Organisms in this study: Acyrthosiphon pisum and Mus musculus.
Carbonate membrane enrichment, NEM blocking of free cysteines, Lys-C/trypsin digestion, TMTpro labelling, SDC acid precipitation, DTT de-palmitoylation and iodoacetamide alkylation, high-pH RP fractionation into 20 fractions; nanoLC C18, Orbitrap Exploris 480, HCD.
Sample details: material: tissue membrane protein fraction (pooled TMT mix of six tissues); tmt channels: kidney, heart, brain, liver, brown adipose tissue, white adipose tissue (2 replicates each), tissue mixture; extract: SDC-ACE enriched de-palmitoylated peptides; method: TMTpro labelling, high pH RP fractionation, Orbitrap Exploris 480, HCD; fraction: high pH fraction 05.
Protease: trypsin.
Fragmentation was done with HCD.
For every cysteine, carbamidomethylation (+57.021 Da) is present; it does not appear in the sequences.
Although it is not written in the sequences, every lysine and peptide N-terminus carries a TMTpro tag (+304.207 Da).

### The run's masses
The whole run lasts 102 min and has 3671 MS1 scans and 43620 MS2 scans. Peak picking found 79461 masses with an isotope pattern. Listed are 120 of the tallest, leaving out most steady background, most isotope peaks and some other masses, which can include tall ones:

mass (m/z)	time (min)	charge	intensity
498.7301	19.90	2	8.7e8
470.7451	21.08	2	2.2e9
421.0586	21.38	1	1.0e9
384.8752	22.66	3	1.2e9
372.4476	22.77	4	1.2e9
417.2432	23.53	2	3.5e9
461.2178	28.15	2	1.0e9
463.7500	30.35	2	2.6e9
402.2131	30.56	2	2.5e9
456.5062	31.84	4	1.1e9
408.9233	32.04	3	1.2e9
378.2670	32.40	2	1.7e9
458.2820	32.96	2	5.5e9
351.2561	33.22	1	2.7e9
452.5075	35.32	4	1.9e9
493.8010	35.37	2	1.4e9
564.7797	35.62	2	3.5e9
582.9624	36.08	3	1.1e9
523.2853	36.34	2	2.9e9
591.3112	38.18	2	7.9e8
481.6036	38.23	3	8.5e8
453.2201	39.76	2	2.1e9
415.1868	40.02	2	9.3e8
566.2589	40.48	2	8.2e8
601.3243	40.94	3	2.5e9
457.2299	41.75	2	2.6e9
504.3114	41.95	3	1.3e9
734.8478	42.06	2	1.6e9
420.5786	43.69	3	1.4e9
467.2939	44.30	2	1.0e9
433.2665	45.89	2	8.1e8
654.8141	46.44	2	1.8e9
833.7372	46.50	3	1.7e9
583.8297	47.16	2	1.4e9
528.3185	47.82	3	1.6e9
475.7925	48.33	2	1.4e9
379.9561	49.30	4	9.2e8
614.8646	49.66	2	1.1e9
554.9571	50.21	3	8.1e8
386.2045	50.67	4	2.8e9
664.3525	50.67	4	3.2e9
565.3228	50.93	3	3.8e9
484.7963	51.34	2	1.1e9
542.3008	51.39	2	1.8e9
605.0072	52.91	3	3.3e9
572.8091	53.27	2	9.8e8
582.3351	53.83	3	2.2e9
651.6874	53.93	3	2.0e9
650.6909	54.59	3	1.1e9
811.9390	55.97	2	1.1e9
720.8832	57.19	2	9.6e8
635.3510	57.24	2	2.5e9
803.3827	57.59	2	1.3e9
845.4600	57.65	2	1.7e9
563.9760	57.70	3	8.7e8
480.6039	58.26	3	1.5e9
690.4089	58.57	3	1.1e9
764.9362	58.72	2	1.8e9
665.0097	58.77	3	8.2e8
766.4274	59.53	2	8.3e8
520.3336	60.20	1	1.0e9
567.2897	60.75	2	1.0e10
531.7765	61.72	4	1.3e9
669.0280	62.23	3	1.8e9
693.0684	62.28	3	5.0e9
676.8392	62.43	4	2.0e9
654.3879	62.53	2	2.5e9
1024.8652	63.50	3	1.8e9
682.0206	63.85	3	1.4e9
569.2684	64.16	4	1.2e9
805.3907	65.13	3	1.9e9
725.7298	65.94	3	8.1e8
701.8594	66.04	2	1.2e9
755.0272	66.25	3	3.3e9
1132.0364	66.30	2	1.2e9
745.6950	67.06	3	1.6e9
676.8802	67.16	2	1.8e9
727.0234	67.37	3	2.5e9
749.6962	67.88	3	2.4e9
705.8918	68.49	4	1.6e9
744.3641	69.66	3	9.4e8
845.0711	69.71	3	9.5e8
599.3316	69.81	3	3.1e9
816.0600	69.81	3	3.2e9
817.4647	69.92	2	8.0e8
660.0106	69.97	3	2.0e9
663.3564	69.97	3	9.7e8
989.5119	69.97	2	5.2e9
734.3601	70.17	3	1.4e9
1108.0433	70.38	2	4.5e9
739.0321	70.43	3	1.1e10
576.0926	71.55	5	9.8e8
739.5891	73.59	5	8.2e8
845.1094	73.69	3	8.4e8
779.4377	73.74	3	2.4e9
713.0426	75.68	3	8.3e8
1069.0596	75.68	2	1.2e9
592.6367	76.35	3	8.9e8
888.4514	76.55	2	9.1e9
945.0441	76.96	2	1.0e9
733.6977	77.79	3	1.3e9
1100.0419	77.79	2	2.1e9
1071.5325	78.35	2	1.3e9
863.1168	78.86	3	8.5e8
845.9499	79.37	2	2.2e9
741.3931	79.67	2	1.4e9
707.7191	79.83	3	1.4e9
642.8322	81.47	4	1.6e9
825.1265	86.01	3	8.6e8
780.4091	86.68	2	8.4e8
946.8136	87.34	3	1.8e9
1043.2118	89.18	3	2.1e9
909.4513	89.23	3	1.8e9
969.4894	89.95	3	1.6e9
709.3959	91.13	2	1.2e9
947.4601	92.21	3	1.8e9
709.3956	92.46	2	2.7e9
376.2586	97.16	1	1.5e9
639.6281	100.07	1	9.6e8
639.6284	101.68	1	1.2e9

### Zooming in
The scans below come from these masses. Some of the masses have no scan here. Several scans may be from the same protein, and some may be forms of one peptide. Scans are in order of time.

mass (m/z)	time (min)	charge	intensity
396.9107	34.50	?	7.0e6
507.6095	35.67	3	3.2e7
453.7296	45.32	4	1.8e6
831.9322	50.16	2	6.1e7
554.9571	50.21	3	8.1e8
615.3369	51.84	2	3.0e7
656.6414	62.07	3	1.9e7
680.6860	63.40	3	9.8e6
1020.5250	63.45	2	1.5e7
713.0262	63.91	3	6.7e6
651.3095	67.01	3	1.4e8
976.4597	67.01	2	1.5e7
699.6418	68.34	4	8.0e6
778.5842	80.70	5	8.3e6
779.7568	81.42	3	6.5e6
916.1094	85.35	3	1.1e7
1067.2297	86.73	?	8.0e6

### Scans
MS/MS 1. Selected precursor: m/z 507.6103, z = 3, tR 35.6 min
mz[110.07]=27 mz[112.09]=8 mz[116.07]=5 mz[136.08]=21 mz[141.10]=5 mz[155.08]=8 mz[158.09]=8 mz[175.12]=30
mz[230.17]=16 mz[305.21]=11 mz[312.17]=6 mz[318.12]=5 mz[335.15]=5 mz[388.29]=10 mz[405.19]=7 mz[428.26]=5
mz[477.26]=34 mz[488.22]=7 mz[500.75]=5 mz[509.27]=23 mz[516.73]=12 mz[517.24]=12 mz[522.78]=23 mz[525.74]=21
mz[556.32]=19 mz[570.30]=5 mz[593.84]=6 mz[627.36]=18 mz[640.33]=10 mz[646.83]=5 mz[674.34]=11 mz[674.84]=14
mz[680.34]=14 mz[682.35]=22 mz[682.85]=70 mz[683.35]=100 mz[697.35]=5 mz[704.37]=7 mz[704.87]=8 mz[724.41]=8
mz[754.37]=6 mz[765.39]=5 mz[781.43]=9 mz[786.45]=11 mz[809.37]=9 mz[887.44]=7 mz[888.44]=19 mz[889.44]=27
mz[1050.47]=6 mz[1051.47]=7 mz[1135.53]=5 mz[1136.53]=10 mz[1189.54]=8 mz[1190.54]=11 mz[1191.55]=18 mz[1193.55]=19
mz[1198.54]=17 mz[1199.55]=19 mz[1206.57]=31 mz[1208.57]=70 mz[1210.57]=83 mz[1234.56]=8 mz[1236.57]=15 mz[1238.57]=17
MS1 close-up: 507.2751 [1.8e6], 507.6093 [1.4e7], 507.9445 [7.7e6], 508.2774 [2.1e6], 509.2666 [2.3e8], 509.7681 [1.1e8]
Leading candidate: GDYNKCR
Estimated probability: 0.90
Protein: Stress-induced-phosphoprotein 1 (Stip1, Q60864)
Fragment assignments: 112.09 is immonium R-NH3; 136.08 is immonium Y; 158.09 is y1-NH3; 175.12 is y1; 305.21 is whole tag; 318.12 is y2-NH3; 335.15 is y2; 477.26 is b2; 522.78 is y5++; 593.84 is b5++; 640.33 is b3; 754.37 is b4

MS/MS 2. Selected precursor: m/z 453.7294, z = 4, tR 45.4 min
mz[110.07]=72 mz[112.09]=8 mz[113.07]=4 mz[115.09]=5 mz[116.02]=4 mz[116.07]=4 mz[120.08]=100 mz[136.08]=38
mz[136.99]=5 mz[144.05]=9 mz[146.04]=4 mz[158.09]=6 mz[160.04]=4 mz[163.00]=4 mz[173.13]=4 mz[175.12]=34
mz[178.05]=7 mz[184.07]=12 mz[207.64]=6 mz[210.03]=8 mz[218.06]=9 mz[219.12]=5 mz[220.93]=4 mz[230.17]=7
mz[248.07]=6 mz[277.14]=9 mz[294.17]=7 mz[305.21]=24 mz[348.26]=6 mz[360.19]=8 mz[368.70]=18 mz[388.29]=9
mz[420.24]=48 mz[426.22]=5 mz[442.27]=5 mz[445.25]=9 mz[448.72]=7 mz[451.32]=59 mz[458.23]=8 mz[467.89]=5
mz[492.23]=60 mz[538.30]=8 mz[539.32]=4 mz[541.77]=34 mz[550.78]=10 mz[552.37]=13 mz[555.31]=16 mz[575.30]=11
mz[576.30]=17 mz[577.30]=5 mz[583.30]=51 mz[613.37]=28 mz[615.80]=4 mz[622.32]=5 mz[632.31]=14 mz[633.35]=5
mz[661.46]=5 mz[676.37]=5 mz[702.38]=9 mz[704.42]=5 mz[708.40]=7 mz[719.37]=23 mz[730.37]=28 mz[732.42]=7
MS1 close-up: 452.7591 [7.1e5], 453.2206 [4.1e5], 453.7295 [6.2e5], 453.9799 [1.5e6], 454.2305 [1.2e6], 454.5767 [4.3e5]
Leading candidate: DYFVSCPGRGHGR
Estimated probability: 0.99
Protein: Hemopexin (Hpx, Q91X72)
Fragment assignments: 110.07 is immonium H; 112.09 is immonium R-NH3; 120.08 is immonium F; 136.08 is immonium Y; 158.09 is y1-NH3; 175.12 is y1; 248.07 is int. SC; 305.21 is whole tag; 360.19 is y7-NH3++; 368.70 is y7++; 420.24 is b1; 426.22 is y4; 448.72 is y8++; 492.23 is y9++; 541.77 is y10++; 555.31 is a2; 583.30 is b2; 622.32 is y6-NH3; 702.38 is a3; 719.37 is y7-NH3; 730.37 is b3

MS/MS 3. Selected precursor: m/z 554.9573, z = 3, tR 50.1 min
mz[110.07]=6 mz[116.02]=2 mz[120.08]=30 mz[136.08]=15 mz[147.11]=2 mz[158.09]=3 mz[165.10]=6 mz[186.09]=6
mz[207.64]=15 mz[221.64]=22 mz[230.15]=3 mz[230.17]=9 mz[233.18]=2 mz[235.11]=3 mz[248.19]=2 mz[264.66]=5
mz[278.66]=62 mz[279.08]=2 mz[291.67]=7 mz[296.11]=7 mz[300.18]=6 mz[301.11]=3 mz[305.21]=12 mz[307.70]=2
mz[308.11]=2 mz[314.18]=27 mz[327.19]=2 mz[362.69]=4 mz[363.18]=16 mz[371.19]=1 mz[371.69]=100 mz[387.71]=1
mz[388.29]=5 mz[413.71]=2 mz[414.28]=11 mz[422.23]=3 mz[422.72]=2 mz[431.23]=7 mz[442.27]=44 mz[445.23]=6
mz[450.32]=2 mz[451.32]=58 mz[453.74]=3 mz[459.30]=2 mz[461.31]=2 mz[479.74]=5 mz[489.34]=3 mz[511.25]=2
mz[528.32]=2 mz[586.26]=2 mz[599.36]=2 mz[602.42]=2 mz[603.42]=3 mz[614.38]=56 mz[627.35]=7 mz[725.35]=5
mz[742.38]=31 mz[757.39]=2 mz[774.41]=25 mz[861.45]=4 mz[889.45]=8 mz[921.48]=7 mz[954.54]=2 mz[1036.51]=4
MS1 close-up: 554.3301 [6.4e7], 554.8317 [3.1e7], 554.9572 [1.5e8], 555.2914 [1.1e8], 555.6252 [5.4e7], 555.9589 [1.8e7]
Leading candidate: HNADFCYK
Estimated probability: 0.99
Protein: Sorbitol dehydrogenase (Sord, Q64442)
Fragment assignments: 110.07 is immonium H; 120.08 is immonium F; 136.08 is immonium Y; 158.09 is int. NA-CO; 186.09 is int. NA; 221.64 is b1++; 278.66 is b2++; 301.11 is int. NAD; 305.21 is whole tag; 307.70 is y2++; 308.11 is int. FC; 314.18 is b3++; 362.69 is b4-H2O++; 363.18 is b4-NH3++; 371.69 is b4++; 387.71 is y3++; 414.28 is a1; 442.27 is b1; 445.23 is b5++; 451.32 is y1; 528.32 is a2; 599.36 is a3; 614.38 is y2; 627.35 is b3; 725.35 is b4-NH3; 742.38 is b4; 757.39 is y3-NH3; 774.41 is y3; 861.45 is a5; 889.45 is b5; 921.48 is y4; 1036.51 is y5

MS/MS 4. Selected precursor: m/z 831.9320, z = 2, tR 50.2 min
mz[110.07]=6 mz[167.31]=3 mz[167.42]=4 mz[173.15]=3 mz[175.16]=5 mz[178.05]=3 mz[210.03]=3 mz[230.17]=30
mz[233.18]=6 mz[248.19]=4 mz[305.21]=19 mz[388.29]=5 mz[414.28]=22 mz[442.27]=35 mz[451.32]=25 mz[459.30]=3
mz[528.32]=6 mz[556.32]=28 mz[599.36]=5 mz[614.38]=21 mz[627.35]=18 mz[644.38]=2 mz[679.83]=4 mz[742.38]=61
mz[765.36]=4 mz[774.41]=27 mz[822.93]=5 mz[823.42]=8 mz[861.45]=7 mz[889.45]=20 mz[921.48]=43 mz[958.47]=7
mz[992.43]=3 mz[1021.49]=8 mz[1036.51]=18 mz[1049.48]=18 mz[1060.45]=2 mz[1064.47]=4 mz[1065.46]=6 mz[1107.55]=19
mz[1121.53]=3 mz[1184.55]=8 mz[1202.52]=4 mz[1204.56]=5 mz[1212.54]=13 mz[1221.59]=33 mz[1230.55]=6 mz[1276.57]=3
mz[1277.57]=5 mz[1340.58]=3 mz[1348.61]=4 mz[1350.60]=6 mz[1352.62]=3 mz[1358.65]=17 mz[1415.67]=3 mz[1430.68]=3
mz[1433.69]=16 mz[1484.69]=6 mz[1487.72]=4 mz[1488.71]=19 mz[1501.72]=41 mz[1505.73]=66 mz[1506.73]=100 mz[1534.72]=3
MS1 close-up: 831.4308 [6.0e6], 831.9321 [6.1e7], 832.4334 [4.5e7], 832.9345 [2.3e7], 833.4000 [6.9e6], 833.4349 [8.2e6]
The same neutral mass as scan 3, in a different charge state and at about the same time. Recurring here: that scan's b3, b4, b5, y1, y2, y3, y4 and y5.
Leading candidate: HNADFCYK
Estimated probability: 0.99
Protein: Sorbitol dehydrogenase (Sord, Q64442)
Fragment assignments: 110.07 is immonium H; 305.21 is whole tag; 414.28 is a1; 442.27 is b1; 451.32 is y1; 528.32 is a2; 556.32 is b2; 599.36 is a3; 614.38 is y2; 627.35 is b3; 742.38 is b4; 774.41 is y3; 822.93 is precursor-H2O++; 823.42 is precursor-NH3++; 861.45 is a5; 889.45 is b5; 921.48 is y4; 1021.49 is a6; 1036.51 is y5; 1049.48 is b6; 1107.55 is y6; 1184.55 is a7; 1204.56 is y7-NH3; 1212.54 is b7; 1221.59 is y7

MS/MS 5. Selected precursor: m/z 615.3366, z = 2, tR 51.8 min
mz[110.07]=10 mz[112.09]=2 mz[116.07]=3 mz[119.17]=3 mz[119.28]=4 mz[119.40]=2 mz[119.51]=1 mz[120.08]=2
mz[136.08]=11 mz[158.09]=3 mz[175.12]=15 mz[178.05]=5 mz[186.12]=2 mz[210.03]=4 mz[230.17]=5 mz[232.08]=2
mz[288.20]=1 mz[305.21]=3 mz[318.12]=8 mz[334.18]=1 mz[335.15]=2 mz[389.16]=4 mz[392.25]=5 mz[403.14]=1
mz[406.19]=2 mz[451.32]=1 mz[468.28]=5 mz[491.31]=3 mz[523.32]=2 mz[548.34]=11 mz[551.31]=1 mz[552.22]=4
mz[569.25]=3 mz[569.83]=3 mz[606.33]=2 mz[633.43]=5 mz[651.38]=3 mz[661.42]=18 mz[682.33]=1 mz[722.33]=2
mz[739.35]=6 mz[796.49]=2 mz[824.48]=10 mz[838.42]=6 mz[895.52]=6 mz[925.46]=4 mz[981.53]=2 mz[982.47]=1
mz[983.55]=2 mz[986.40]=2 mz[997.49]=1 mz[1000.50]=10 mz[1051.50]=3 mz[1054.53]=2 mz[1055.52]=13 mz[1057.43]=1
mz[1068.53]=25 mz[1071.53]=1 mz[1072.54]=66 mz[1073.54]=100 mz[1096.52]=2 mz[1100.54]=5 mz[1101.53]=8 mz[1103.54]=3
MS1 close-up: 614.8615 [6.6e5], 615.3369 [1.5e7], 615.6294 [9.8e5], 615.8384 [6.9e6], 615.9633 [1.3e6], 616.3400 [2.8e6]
Leading candidate: SVGIYACR
Estimated probability: 0.99
Protein: Sorbitol dehydrogenase (Sord, Q64442)
Fragment assignments: 112.09 is immonium R-NH3; 136.08 is immonium Y; 158.09 is y1-NH3; 175.12 is y1; 305.21 is whole tag; 318.12 is y2-NH3; 334.18 is int. GIY; 335.15 is y2; 389.16 is y3-NH3; 392.25 is b1; 406.19 is y3; 491.31 is b2; 548.34 is b3; 552.22 is y4-NH3; 569.25 is y4; 606.33 is precursor-H2O++; 633.43 is a4; 661.42 is b4; 682.33 is y5; 722.33 is y6-NH3; 739.35 is y6; 796.49 is a5; 824.48 is b5; 838.42 is y7; 895.52 is b6

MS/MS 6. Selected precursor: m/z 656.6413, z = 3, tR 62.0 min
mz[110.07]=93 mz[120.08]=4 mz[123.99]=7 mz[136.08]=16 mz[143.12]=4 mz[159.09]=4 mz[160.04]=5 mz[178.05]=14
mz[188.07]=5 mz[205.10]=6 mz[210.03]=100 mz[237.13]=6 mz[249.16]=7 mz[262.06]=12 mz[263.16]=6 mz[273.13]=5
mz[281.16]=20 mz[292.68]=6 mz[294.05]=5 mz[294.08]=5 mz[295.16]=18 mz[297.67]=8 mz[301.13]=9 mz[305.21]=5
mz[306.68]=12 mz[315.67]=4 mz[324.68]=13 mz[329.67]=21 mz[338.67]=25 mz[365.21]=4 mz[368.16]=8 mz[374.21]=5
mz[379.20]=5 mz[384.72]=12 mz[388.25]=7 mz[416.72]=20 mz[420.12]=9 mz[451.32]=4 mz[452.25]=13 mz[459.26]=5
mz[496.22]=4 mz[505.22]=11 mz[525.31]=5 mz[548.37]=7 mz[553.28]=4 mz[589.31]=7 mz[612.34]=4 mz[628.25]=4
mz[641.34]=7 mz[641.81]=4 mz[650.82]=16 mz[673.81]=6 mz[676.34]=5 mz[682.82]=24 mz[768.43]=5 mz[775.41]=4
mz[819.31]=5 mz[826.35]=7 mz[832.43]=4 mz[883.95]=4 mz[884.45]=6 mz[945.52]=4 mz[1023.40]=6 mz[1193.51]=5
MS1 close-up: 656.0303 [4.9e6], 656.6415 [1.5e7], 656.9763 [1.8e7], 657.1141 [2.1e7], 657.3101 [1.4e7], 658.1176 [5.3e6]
Leading candidate: M(ox)HSVGICGSDVHYW
Estimated probability: 0.99
Protein: Sorbitol dehydrogenase (Sord, Q64442)
Fragment assignments: 110.07 is immonium H; 136.08 is immonium Y; 159.09 is immonium W; 205.10 is y1; 237.13 is int. VH; 273.13 is int. HY-CO; 295.16 is b2++; 301.13 is int. HY; 305.21 is whole tag; 329.67 is b3-H2O++; 338.67 is b3++; 368.16 is y2; 379.20 is b4-H2O++; 416.72 is b5++; 420.12 is int. CGSD; 452.25 is b1; 505.22 is y3; 525.31 is b2-CH4SO; 553.28 is b7++; 589.31 is b2; 612.34 is b3-CH4SO; 673.81 is b10-H2O++; 676.34 is b3; 682.82 is b10++; 768.43 is b5-CH4SO; 775.41 is b4; 832.43 is b5; 945.52 is b6; 1023.40 is y8; 1193.51 is y10

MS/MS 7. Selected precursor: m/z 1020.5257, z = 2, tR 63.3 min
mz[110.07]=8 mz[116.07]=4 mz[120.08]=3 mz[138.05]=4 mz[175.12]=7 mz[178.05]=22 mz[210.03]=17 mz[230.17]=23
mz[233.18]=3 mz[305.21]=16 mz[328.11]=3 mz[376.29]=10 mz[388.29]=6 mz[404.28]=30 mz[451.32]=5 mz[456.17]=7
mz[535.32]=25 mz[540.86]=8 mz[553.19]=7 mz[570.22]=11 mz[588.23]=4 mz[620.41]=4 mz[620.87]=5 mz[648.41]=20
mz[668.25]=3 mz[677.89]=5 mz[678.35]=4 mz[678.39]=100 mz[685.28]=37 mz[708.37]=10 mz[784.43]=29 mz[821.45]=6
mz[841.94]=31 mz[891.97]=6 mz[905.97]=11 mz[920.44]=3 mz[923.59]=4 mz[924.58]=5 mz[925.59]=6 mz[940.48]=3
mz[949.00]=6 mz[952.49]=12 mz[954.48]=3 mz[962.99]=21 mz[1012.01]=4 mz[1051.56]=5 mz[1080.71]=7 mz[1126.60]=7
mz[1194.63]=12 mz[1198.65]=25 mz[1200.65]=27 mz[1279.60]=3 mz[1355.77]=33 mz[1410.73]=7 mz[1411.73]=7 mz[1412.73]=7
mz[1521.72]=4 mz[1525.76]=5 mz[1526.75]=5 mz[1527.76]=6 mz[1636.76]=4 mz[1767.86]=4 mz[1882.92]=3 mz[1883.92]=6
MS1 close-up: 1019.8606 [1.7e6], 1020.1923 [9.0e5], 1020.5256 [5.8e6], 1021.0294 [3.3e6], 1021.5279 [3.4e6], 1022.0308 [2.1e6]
Leading candidate: VMIKCDPN(deam)DQNP
Estimated probability: 0.98
Protein: Sorbitol dehydrogenase (Sord, Q64442)
Fragment assignments: 116.07 is y1; 305.21 is whole tag; 328.11 is int. DPN(deam); 376.29 is a1; 404.28 is b1; 456.17 is y4-NH3; 535.32 is b2; 570.22 is y5-H2O; 588.23 is y5; 620.41 is a3; 648.41 is b3; 668.25 is y6-NH3; 678.39 is b6++; 685.28 is y6; 708.37 is int. KCD; 784.43 is b8++; 821.45 is int. IKCD; 841.94 is b9++; 905.97 is b10++; 954.48 is b11-NH3++; 962.99 is b11++; 1012.01 is precursor-NH3++; 1080.71 is b4; 1355.77 is b6; 1636.76 is y11

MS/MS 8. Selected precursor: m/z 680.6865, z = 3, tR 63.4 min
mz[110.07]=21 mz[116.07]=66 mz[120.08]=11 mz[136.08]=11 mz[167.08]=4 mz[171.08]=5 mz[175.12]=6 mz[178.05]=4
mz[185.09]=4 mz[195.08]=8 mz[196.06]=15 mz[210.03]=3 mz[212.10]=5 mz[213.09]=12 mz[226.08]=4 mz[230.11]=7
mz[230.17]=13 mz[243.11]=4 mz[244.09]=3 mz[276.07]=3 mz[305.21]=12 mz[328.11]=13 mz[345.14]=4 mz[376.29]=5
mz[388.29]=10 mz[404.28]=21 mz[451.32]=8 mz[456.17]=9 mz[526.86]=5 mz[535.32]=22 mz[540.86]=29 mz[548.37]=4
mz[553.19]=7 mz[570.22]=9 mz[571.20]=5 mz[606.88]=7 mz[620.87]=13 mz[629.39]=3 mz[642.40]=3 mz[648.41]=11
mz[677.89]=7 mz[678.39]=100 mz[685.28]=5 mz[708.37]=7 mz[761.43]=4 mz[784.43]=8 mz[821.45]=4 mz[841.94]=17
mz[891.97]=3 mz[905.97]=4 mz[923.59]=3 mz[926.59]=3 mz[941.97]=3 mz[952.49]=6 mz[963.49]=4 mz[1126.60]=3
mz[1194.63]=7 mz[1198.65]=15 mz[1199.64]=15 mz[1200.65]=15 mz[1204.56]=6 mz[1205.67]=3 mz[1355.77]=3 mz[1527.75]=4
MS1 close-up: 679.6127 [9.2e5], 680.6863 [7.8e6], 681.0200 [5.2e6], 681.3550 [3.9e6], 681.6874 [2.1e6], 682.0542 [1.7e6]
Same neutral mass as scan 7, at another charge and at about the same time. Recurring here: scan 7's b3, b6, b6++, b8++, b9++, b10++, y1 and y6.
Leading candidate: VMIKCDPN(deam)DQNP
Estimated probability: 0.98
Protein: Sorbitol dehydrogenase (Sord, Q64442)
Fragment assignments: 116.07 is y1; 212.10 is y2-H2O; 213.09 is y2-NH3; 230.11 is y2; 243.11 is int. QN; 244.09 is int. DQ; 276.07 is int. CD; 305.21 is whole tag; 328.11 is int. DPN(deam); 376.29 is a1; 404.28 is b1; 456.17 is y4-NH3; 535.32 is b2; 540.86 is b4++; 570.22 is y5-H2O; 571.20 is y5-NH3; 620.87 is b5++; 648.41 is b3; 678.39 is b6++; 685.28 is y6; 708.37 is int. KCD; 784.43 is b8++; 821.45 is int. IKCD; 841.94 is b9++; 905.97 is b10++; 1355.77 is b6

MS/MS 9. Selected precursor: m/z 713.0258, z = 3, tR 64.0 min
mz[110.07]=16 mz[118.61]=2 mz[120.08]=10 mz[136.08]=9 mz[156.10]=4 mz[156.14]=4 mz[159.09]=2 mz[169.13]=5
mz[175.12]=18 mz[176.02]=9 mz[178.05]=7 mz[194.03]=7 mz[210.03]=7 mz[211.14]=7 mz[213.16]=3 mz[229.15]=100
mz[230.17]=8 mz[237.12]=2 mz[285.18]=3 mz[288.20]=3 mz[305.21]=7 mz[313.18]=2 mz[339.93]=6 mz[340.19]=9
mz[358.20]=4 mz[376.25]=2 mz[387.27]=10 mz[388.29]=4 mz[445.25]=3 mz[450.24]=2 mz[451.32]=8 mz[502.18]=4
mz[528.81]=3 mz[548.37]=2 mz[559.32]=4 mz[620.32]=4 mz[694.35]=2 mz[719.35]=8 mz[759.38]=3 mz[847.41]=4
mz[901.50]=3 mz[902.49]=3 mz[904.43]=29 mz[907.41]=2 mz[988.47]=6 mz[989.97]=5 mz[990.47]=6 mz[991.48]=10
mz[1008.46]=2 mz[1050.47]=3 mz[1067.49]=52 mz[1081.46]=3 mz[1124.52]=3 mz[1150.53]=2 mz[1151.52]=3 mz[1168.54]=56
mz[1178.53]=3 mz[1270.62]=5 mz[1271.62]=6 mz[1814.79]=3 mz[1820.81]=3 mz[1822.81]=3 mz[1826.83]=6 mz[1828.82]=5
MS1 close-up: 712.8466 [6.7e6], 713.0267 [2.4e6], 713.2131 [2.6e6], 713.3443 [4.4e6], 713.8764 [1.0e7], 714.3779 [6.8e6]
Leading candidate: AEDCWDKFTSNR
Estimated probability: 0.90
Protein: 4-hydroxybenzoate polyprenyltransferase, mitochondrial (Coq2, Q66JT7)
Fragment assignments: 120.08 is immonium F; 159.09 is immonium W; 175.12 is y1; 305.21 is whole tag; 376.25 is b1; 528.81 is y6++; 620.32 is b3; 759.38 is y9++; 1081.46 is b6

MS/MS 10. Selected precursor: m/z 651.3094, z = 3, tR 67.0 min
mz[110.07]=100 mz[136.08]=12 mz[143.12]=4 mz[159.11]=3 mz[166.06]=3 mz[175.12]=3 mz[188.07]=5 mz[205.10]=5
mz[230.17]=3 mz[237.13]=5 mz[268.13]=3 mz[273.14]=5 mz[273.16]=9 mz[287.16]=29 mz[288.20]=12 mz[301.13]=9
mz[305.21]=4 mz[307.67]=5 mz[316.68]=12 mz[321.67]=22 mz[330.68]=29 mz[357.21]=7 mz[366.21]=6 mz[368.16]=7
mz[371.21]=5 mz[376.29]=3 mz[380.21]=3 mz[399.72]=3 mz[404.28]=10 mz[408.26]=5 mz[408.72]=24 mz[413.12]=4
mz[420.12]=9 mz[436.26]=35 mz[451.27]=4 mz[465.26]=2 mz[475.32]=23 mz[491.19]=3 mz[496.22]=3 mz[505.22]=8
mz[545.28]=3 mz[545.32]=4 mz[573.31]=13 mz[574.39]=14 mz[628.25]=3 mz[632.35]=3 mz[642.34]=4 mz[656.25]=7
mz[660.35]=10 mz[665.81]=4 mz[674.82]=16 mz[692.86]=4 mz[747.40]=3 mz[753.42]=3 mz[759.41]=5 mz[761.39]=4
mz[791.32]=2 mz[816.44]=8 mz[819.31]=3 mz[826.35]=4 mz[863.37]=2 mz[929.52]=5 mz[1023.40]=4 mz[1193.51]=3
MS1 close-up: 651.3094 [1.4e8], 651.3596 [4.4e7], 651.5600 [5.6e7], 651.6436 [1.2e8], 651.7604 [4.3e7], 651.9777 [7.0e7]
Compared with scan 6, this peptide measures about 16.00 Da lighter. The peaks in common include scan 6's y1, y2, y3, y8 and y10. Shifted by that mass, divided by the ion's charge: scan 6's b1 to 436.26, b2 to 573.31, b2++ to 287.16, b3 to 660.35, b3++ to 330.68.
Leading candidate: MHSVGICGSDVHYW
Estimated probability: 0.99
Protein: Sorbitol dehydrogenase (Sord, Q64442)
Fragment assignments: 110.07 is immonium H; 136.08 is immonium Y; 205.10 is y1; 237.13 is int. VH; 273.14 is int. HY-CO; 287.16 is b2++; 301.13 is int. HY; 305.21 is whole tag; 321.67 is b3-H2O++; 330.68 is b3++; 368.16 is y2; 371.21 is b4-H2O++; 380.21 is b4++; 399.72 is b5-H2O++; 408.26 is a1; 408.72 is b5++; 420.12 is int. CGSD; 436.26 is b1; 465.26 is b6++; 505.22 is y3; 545.28 is b7++; 545.32 is a2; 573.31 is b2; 632.35 is a3; 642.34 is b3-H2O; 660.35 is b3; 665.81 is b10-H2O++; 674.82 is b10++; 759.41 is b4; 816.44 is b5; 863.37 is y7; 929.52 is b6; 1023.40 is y8; 1193.51 is y10

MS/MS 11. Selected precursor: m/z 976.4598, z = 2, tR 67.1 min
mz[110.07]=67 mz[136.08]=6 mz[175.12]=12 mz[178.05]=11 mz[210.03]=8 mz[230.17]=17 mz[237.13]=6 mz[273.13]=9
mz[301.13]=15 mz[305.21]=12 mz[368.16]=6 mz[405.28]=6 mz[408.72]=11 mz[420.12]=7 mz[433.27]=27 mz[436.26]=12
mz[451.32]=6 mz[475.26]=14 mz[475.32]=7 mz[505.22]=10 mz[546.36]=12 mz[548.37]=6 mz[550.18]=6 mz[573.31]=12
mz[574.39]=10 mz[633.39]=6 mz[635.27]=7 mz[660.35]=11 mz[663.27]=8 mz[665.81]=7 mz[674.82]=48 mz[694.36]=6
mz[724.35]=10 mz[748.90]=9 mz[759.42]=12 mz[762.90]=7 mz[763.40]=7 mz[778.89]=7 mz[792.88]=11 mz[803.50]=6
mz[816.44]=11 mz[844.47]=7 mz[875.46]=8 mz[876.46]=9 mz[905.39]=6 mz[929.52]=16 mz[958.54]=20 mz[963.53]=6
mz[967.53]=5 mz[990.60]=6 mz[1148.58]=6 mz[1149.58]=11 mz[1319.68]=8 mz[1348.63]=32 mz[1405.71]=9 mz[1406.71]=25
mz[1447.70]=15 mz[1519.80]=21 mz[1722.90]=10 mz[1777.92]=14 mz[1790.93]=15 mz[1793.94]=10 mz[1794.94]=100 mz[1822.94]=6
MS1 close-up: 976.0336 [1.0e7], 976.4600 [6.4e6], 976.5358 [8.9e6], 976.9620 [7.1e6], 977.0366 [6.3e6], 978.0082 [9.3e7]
The same neutral mass as scan 10, in a different charge state and at about the same time. Recurring here: that scan's b2, b3, b4, b5, b6, b10++, y2 and y3.
Leading candidate: MHSVGICGSDVHYW
Estimated probability: 0.99
Protein: Sorbitol dehydrogenase (Sord, Q64442)
Fragment assignments: 110.07 is immonium H; 136.08 is immonium Y; 305.21 is whole tag; 368.16 is y2; 420.12 is int. CGSD; 436.26 is b1; 505.22 is y3; 573.31 is b2; 660.35 is b3; 665.81 is b10-H2O++; 674.82 is b10++; 724.35 is b11++; 759.42 is b4; 792.88 is b12++; 816.44 is b5; 929.52 is b6; 1348.63 is b10; 1447.70 is b11

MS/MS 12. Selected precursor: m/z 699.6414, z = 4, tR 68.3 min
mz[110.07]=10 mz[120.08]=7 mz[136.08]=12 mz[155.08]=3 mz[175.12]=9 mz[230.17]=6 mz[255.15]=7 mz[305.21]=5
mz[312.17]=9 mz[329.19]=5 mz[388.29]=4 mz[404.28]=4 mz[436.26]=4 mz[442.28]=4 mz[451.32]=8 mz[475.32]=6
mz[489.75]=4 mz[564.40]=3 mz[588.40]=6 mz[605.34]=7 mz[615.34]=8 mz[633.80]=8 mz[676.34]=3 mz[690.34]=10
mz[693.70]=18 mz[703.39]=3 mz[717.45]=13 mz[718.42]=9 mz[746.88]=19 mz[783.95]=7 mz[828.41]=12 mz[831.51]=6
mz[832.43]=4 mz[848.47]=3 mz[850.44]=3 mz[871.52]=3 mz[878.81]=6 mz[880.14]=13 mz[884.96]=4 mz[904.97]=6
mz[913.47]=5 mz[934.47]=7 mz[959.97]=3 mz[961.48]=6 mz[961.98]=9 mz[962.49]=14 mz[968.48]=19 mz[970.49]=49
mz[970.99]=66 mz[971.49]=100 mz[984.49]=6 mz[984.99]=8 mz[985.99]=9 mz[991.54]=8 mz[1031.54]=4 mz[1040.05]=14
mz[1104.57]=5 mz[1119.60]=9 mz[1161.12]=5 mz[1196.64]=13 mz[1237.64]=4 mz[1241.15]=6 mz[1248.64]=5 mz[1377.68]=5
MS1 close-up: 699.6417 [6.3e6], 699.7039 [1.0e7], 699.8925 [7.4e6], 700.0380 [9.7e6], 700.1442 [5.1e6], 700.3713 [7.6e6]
Leading candidate: VAIEPGVPREVDEYCKIGR
Estimated probability: 0.99
Protein: Sorbitol dehydrogenase (Sord, Q64442)
Fragment assignments: 136.08 is immonium Y; 175.12 is y1; 305.21 is whole tag; 404.28 is b1; 475.32 is b2; 588.40 is b3; 615.34 is y7++; 693.70 is y15+++; 717.45 is b4; 783.95 is b12++; 848.47 is b13++; 871.52 is b6; 904.97 is y12-NH3++; 1031.54 is y15-NH3++; 1040.05 is y15++; 1104.57 is y16++; 1161.12 is y17++; 1196.64 is y18++
Probable second peptide in the scan: MQREEQCILYLGPR, charge 3, m/z 699.70; its peaks: 329.19 is y3; 442.28 is y4; 605.34 is y5; 718.42 is y6; 831.51 is y7; 991.54 is y8; 1119.60 is y9; 1248.64 is y10; 1377.68 is y11

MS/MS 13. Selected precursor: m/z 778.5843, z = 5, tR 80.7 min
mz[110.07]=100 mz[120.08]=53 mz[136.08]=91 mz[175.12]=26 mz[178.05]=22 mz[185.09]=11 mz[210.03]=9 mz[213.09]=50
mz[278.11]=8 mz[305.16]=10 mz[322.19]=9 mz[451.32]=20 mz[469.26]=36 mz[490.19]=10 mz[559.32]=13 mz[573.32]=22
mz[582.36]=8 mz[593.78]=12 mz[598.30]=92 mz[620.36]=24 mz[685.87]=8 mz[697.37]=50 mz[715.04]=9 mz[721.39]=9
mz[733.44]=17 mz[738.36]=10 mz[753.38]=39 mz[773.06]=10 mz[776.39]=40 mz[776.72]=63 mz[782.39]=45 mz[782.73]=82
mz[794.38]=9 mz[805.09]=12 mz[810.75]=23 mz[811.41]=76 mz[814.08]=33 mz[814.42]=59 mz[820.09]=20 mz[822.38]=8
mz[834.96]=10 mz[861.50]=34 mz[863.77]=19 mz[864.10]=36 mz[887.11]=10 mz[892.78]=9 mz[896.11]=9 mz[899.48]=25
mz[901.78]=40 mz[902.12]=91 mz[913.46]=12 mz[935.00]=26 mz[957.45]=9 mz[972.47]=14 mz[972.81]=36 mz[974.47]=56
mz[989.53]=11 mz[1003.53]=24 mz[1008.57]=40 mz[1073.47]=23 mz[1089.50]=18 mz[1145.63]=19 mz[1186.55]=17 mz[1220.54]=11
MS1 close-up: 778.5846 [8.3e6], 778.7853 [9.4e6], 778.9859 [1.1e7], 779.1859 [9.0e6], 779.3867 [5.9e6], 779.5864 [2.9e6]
Leading candidate: ESVLQFHPQANIEAHHDSIMNPDYNVEFFR
Estimated probability: 0.99
Protein: SUMO-activating enzyme subunit 2 (Uba2, Q9Z1F9)
Fragment assignments: 110.07 is immonium H; 120.08 is immonium F; 136.08 is immonium Y; 175.12 is y1; 185.09 is int. PD-CO; 213.09 is int. PD; 278.11 is int. YN; 305.16 is y2-NH3; 322.19 is y2; 469.26 is y3; 490.19 is int. NPDY; 573.32 is b7++; 593.78 is y9++; 598.30 is y4; 620.36 is b3; 685.87 is b9++; 697.37 is y5; 715.04 is b16+++; 721.39 is b10++; 733.44 is b4; 753.38 is b17+++; 782.39 is b18+++; 782.73 is b18+++ isotope; 794.38 is y6-NH3; 811.41 is y6; 820.09 is b19+++; 834.96 is b12++; 861.50 is b5; 863.77 is b20+++; 864.10 is b20+++ isotope; 899.48 is b13++; 901.78 is b21+++; 902.12 is b21+++ isotope; 935.00 is b14++; 957.45 is y7-NH3; 972.47 is b23+++; 972.81 is b23+++ isotope; 974.47 is y7; 1003.53 is b15++; 1008.57 is b6; 1089.50 is y8; 1145.63 is b7; 1186.55 is y9

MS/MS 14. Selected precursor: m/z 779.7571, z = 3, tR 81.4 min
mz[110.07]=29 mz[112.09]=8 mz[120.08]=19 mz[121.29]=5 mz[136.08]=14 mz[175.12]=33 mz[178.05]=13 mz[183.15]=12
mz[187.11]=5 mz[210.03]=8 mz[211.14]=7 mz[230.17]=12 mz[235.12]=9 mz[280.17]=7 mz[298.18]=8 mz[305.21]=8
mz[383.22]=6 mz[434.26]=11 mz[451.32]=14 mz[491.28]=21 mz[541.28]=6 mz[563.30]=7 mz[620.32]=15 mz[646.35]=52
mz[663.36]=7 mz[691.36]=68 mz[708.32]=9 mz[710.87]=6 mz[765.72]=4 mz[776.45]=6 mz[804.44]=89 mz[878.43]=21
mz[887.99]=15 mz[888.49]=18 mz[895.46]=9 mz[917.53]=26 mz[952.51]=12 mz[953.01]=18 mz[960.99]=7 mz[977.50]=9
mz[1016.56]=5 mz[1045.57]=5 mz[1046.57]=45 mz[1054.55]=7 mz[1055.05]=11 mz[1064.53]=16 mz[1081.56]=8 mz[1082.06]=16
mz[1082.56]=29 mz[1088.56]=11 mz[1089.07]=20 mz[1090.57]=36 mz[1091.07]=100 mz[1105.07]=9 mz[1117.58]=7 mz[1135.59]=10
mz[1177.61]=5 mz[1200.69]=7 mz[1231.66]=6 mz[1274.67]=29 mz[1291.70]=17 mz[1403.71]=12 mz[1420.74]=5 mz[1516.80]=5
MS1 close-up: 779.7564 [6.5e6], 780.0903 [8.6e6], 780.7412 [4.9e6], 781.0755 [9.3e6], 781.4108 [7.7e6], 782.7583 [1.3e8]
Leading candidate: EEGALIEPLSVGIYACRR
Estimated probability: 0.99
Protein: Sorbitol dehydrogenase (Sord, Q64442)
Fragment assignments: 112.09 is immonium R-NH3; 136.08 is immonium Y; 175.12 is y1; 183.15 is int. PL-CO; 187.11 is int. SV; 211.14 is int. PL; 280.17 is int. PLS-H2O; 298.18 is int. PLS; 305.21 is whole tag; 434.26 is b1; 541.28 is y9++; 563.30 is b2; 620.32 is b3; 646.35 is y11++; 663.36 is a4; 691.36 is b4; 708.32 is y5-NH3; 710.87 is y12++; 776.45 is a5; 804.44 is b5; 878.43 is y7-NH3; 887.99 is y16++; 888.49 is y16++ isotope; 895.46 is y7; 917.53 is b6; 952.51 is y17++; 953.01 is y17++ isotope; 977.50 is y8-NH3; 1046.57 is b7; 1064.53 is y9-NH3; 1081.56 is y9; 1177.61 is y10-NH3; 1274.67 is y11-NH3; 1291.70 is y11; 1403.71 is y12-NH3; 1420.74 is y12; 1516.80 is y13-NH3

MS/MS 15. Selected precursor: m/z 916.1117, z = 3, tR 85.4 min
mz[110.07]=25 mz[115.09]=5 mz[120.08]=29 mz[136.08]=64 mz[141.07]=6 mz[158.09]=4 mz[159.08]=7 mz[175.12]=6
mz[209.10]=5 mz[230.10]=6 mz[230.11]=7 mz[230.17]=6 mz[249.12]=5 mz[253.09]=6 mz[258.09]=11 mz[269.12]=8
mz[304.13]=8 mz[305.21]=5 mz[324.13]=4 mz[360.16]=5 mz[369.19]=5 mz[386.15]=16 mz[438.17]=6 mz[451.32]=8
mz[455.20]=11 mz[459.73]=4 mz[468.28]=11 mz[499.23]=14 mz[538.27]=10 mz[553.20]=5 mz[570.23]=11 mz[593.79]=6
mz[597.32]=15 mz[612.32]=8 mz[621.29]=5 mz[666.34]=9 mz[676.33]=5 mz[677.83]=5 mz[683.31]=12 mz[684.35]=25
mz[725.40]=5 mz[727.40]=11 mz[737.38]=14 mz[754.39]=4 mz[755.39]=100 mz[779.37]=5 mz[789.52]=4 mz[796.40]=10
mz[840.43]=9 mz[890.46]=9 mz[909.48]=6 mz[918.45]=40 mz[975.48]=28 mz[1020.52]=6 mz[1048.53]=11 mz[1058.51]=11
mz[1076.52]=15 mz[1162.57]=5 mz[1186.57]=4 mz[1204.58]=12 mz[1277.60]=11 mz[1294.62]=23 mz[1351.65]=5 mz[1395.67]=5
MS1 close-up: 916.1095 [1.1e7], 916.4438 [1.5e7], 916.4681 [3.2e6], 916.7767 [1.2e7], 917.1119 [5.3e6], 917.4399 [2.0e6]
Leading candidate: YESAYGTQFTPCQLLLDHANN
Estimated probability: 0.99
Protein: Trifunctional enzyme subunit alpha, mitochondrial (Hadha, Q8BMS1)
Fragment assignments: 110.07 is immonium H; 120.08 is immonium F; 136.08 is immonium Y; 141.07 is int. SA-H2O; 159.08 is int. SA; 209.10 is int. HA; 230.10 is int. PC-CO; 230.11 is int. TQ; 249.12 is int. FT; 253.09 is int. DH; 258.09 is int. PC; 305.21 is whole tag; 324.13 is int. DHA; 386.15 is int. PCQ; 438.17 is y4-NH3; 455.20 is y4; 468.28 is b1; 499.23 is int. PCQL; 553.20 is y5-NH3; 570.23 is y5; 597.32 is b2; 612.32 is int. PCQLL; 666.34 is b3-H2O; 683.31 is y6; 684.35 is b3; 725.40 is int. PCQLLL; 727.40 is a4; 737.38 is b4-H2O; 755.39 is b4; 779.37 is y7-NH3; 796.40 is y7; 890.46 is a5; 909.48 is y8; 918.45 is b5; 975.48 is b6; 1020.52 is y9-NH3; 1048.53 is a7; 1058.51 is b7-H2O; 1076.52 is b7; 1186.57 is b8-H2O; 1204.58 is b8; 1277.60 is y11-NH3; 1294.62 is y11; 1351.65 is b9; 1395.67 is y12

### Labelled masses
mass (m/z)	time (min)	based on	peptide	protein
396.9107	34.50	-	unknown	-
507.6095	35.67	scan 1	GDYNKCR	Stip1
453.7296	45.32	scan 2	DYFVSCPGRGHGR	Hpx
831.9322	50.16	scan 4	HNADFCYK	Sord
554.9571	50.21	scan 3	HNADFCYK	Sord
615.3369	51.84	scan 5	SVGIYACR	Sord
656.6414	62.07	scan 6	M(ox)HSVGICGSDVHYW	Sord
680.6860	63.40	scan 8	VMIKCDPN(deam)DQNP	Sord
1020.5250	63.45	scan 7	VMIKCDPN(deam)DQNP	Sord
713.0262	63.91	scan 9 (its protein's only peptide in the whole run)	AEDCWDKFTSNR	Coq2 (rests on one peptide)
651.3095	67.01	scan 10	MHSVGICGSDVHYW	Sord
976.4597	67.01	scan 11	MHSVGICGSDVHYW	Sord
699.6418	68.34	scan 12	VAIEPGVPREVDEYCKIGR	Sord
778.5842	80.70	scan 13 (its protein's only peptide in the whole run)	ESVLQFHPQANIEAHHDSIMNPDYNVEFFR	Uba2 (rests on one peptide)
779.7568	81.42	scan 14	EEGALIEPLSVGIYACRR	Sord
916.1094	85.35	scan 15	YESAYGTQFTPCQLLLDHANN	Hadha
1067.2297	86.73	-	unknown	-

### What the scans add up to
- Scans 3, 4, 5, 6, 7, 8, 10, 11, 12 and 14: 6 peptides of Sorbitol dehydrogenase (Sord, Q64442). These scans cover residues 39-52, 92-110, 135-142, 150-167 and 346-357 of its 357 residues.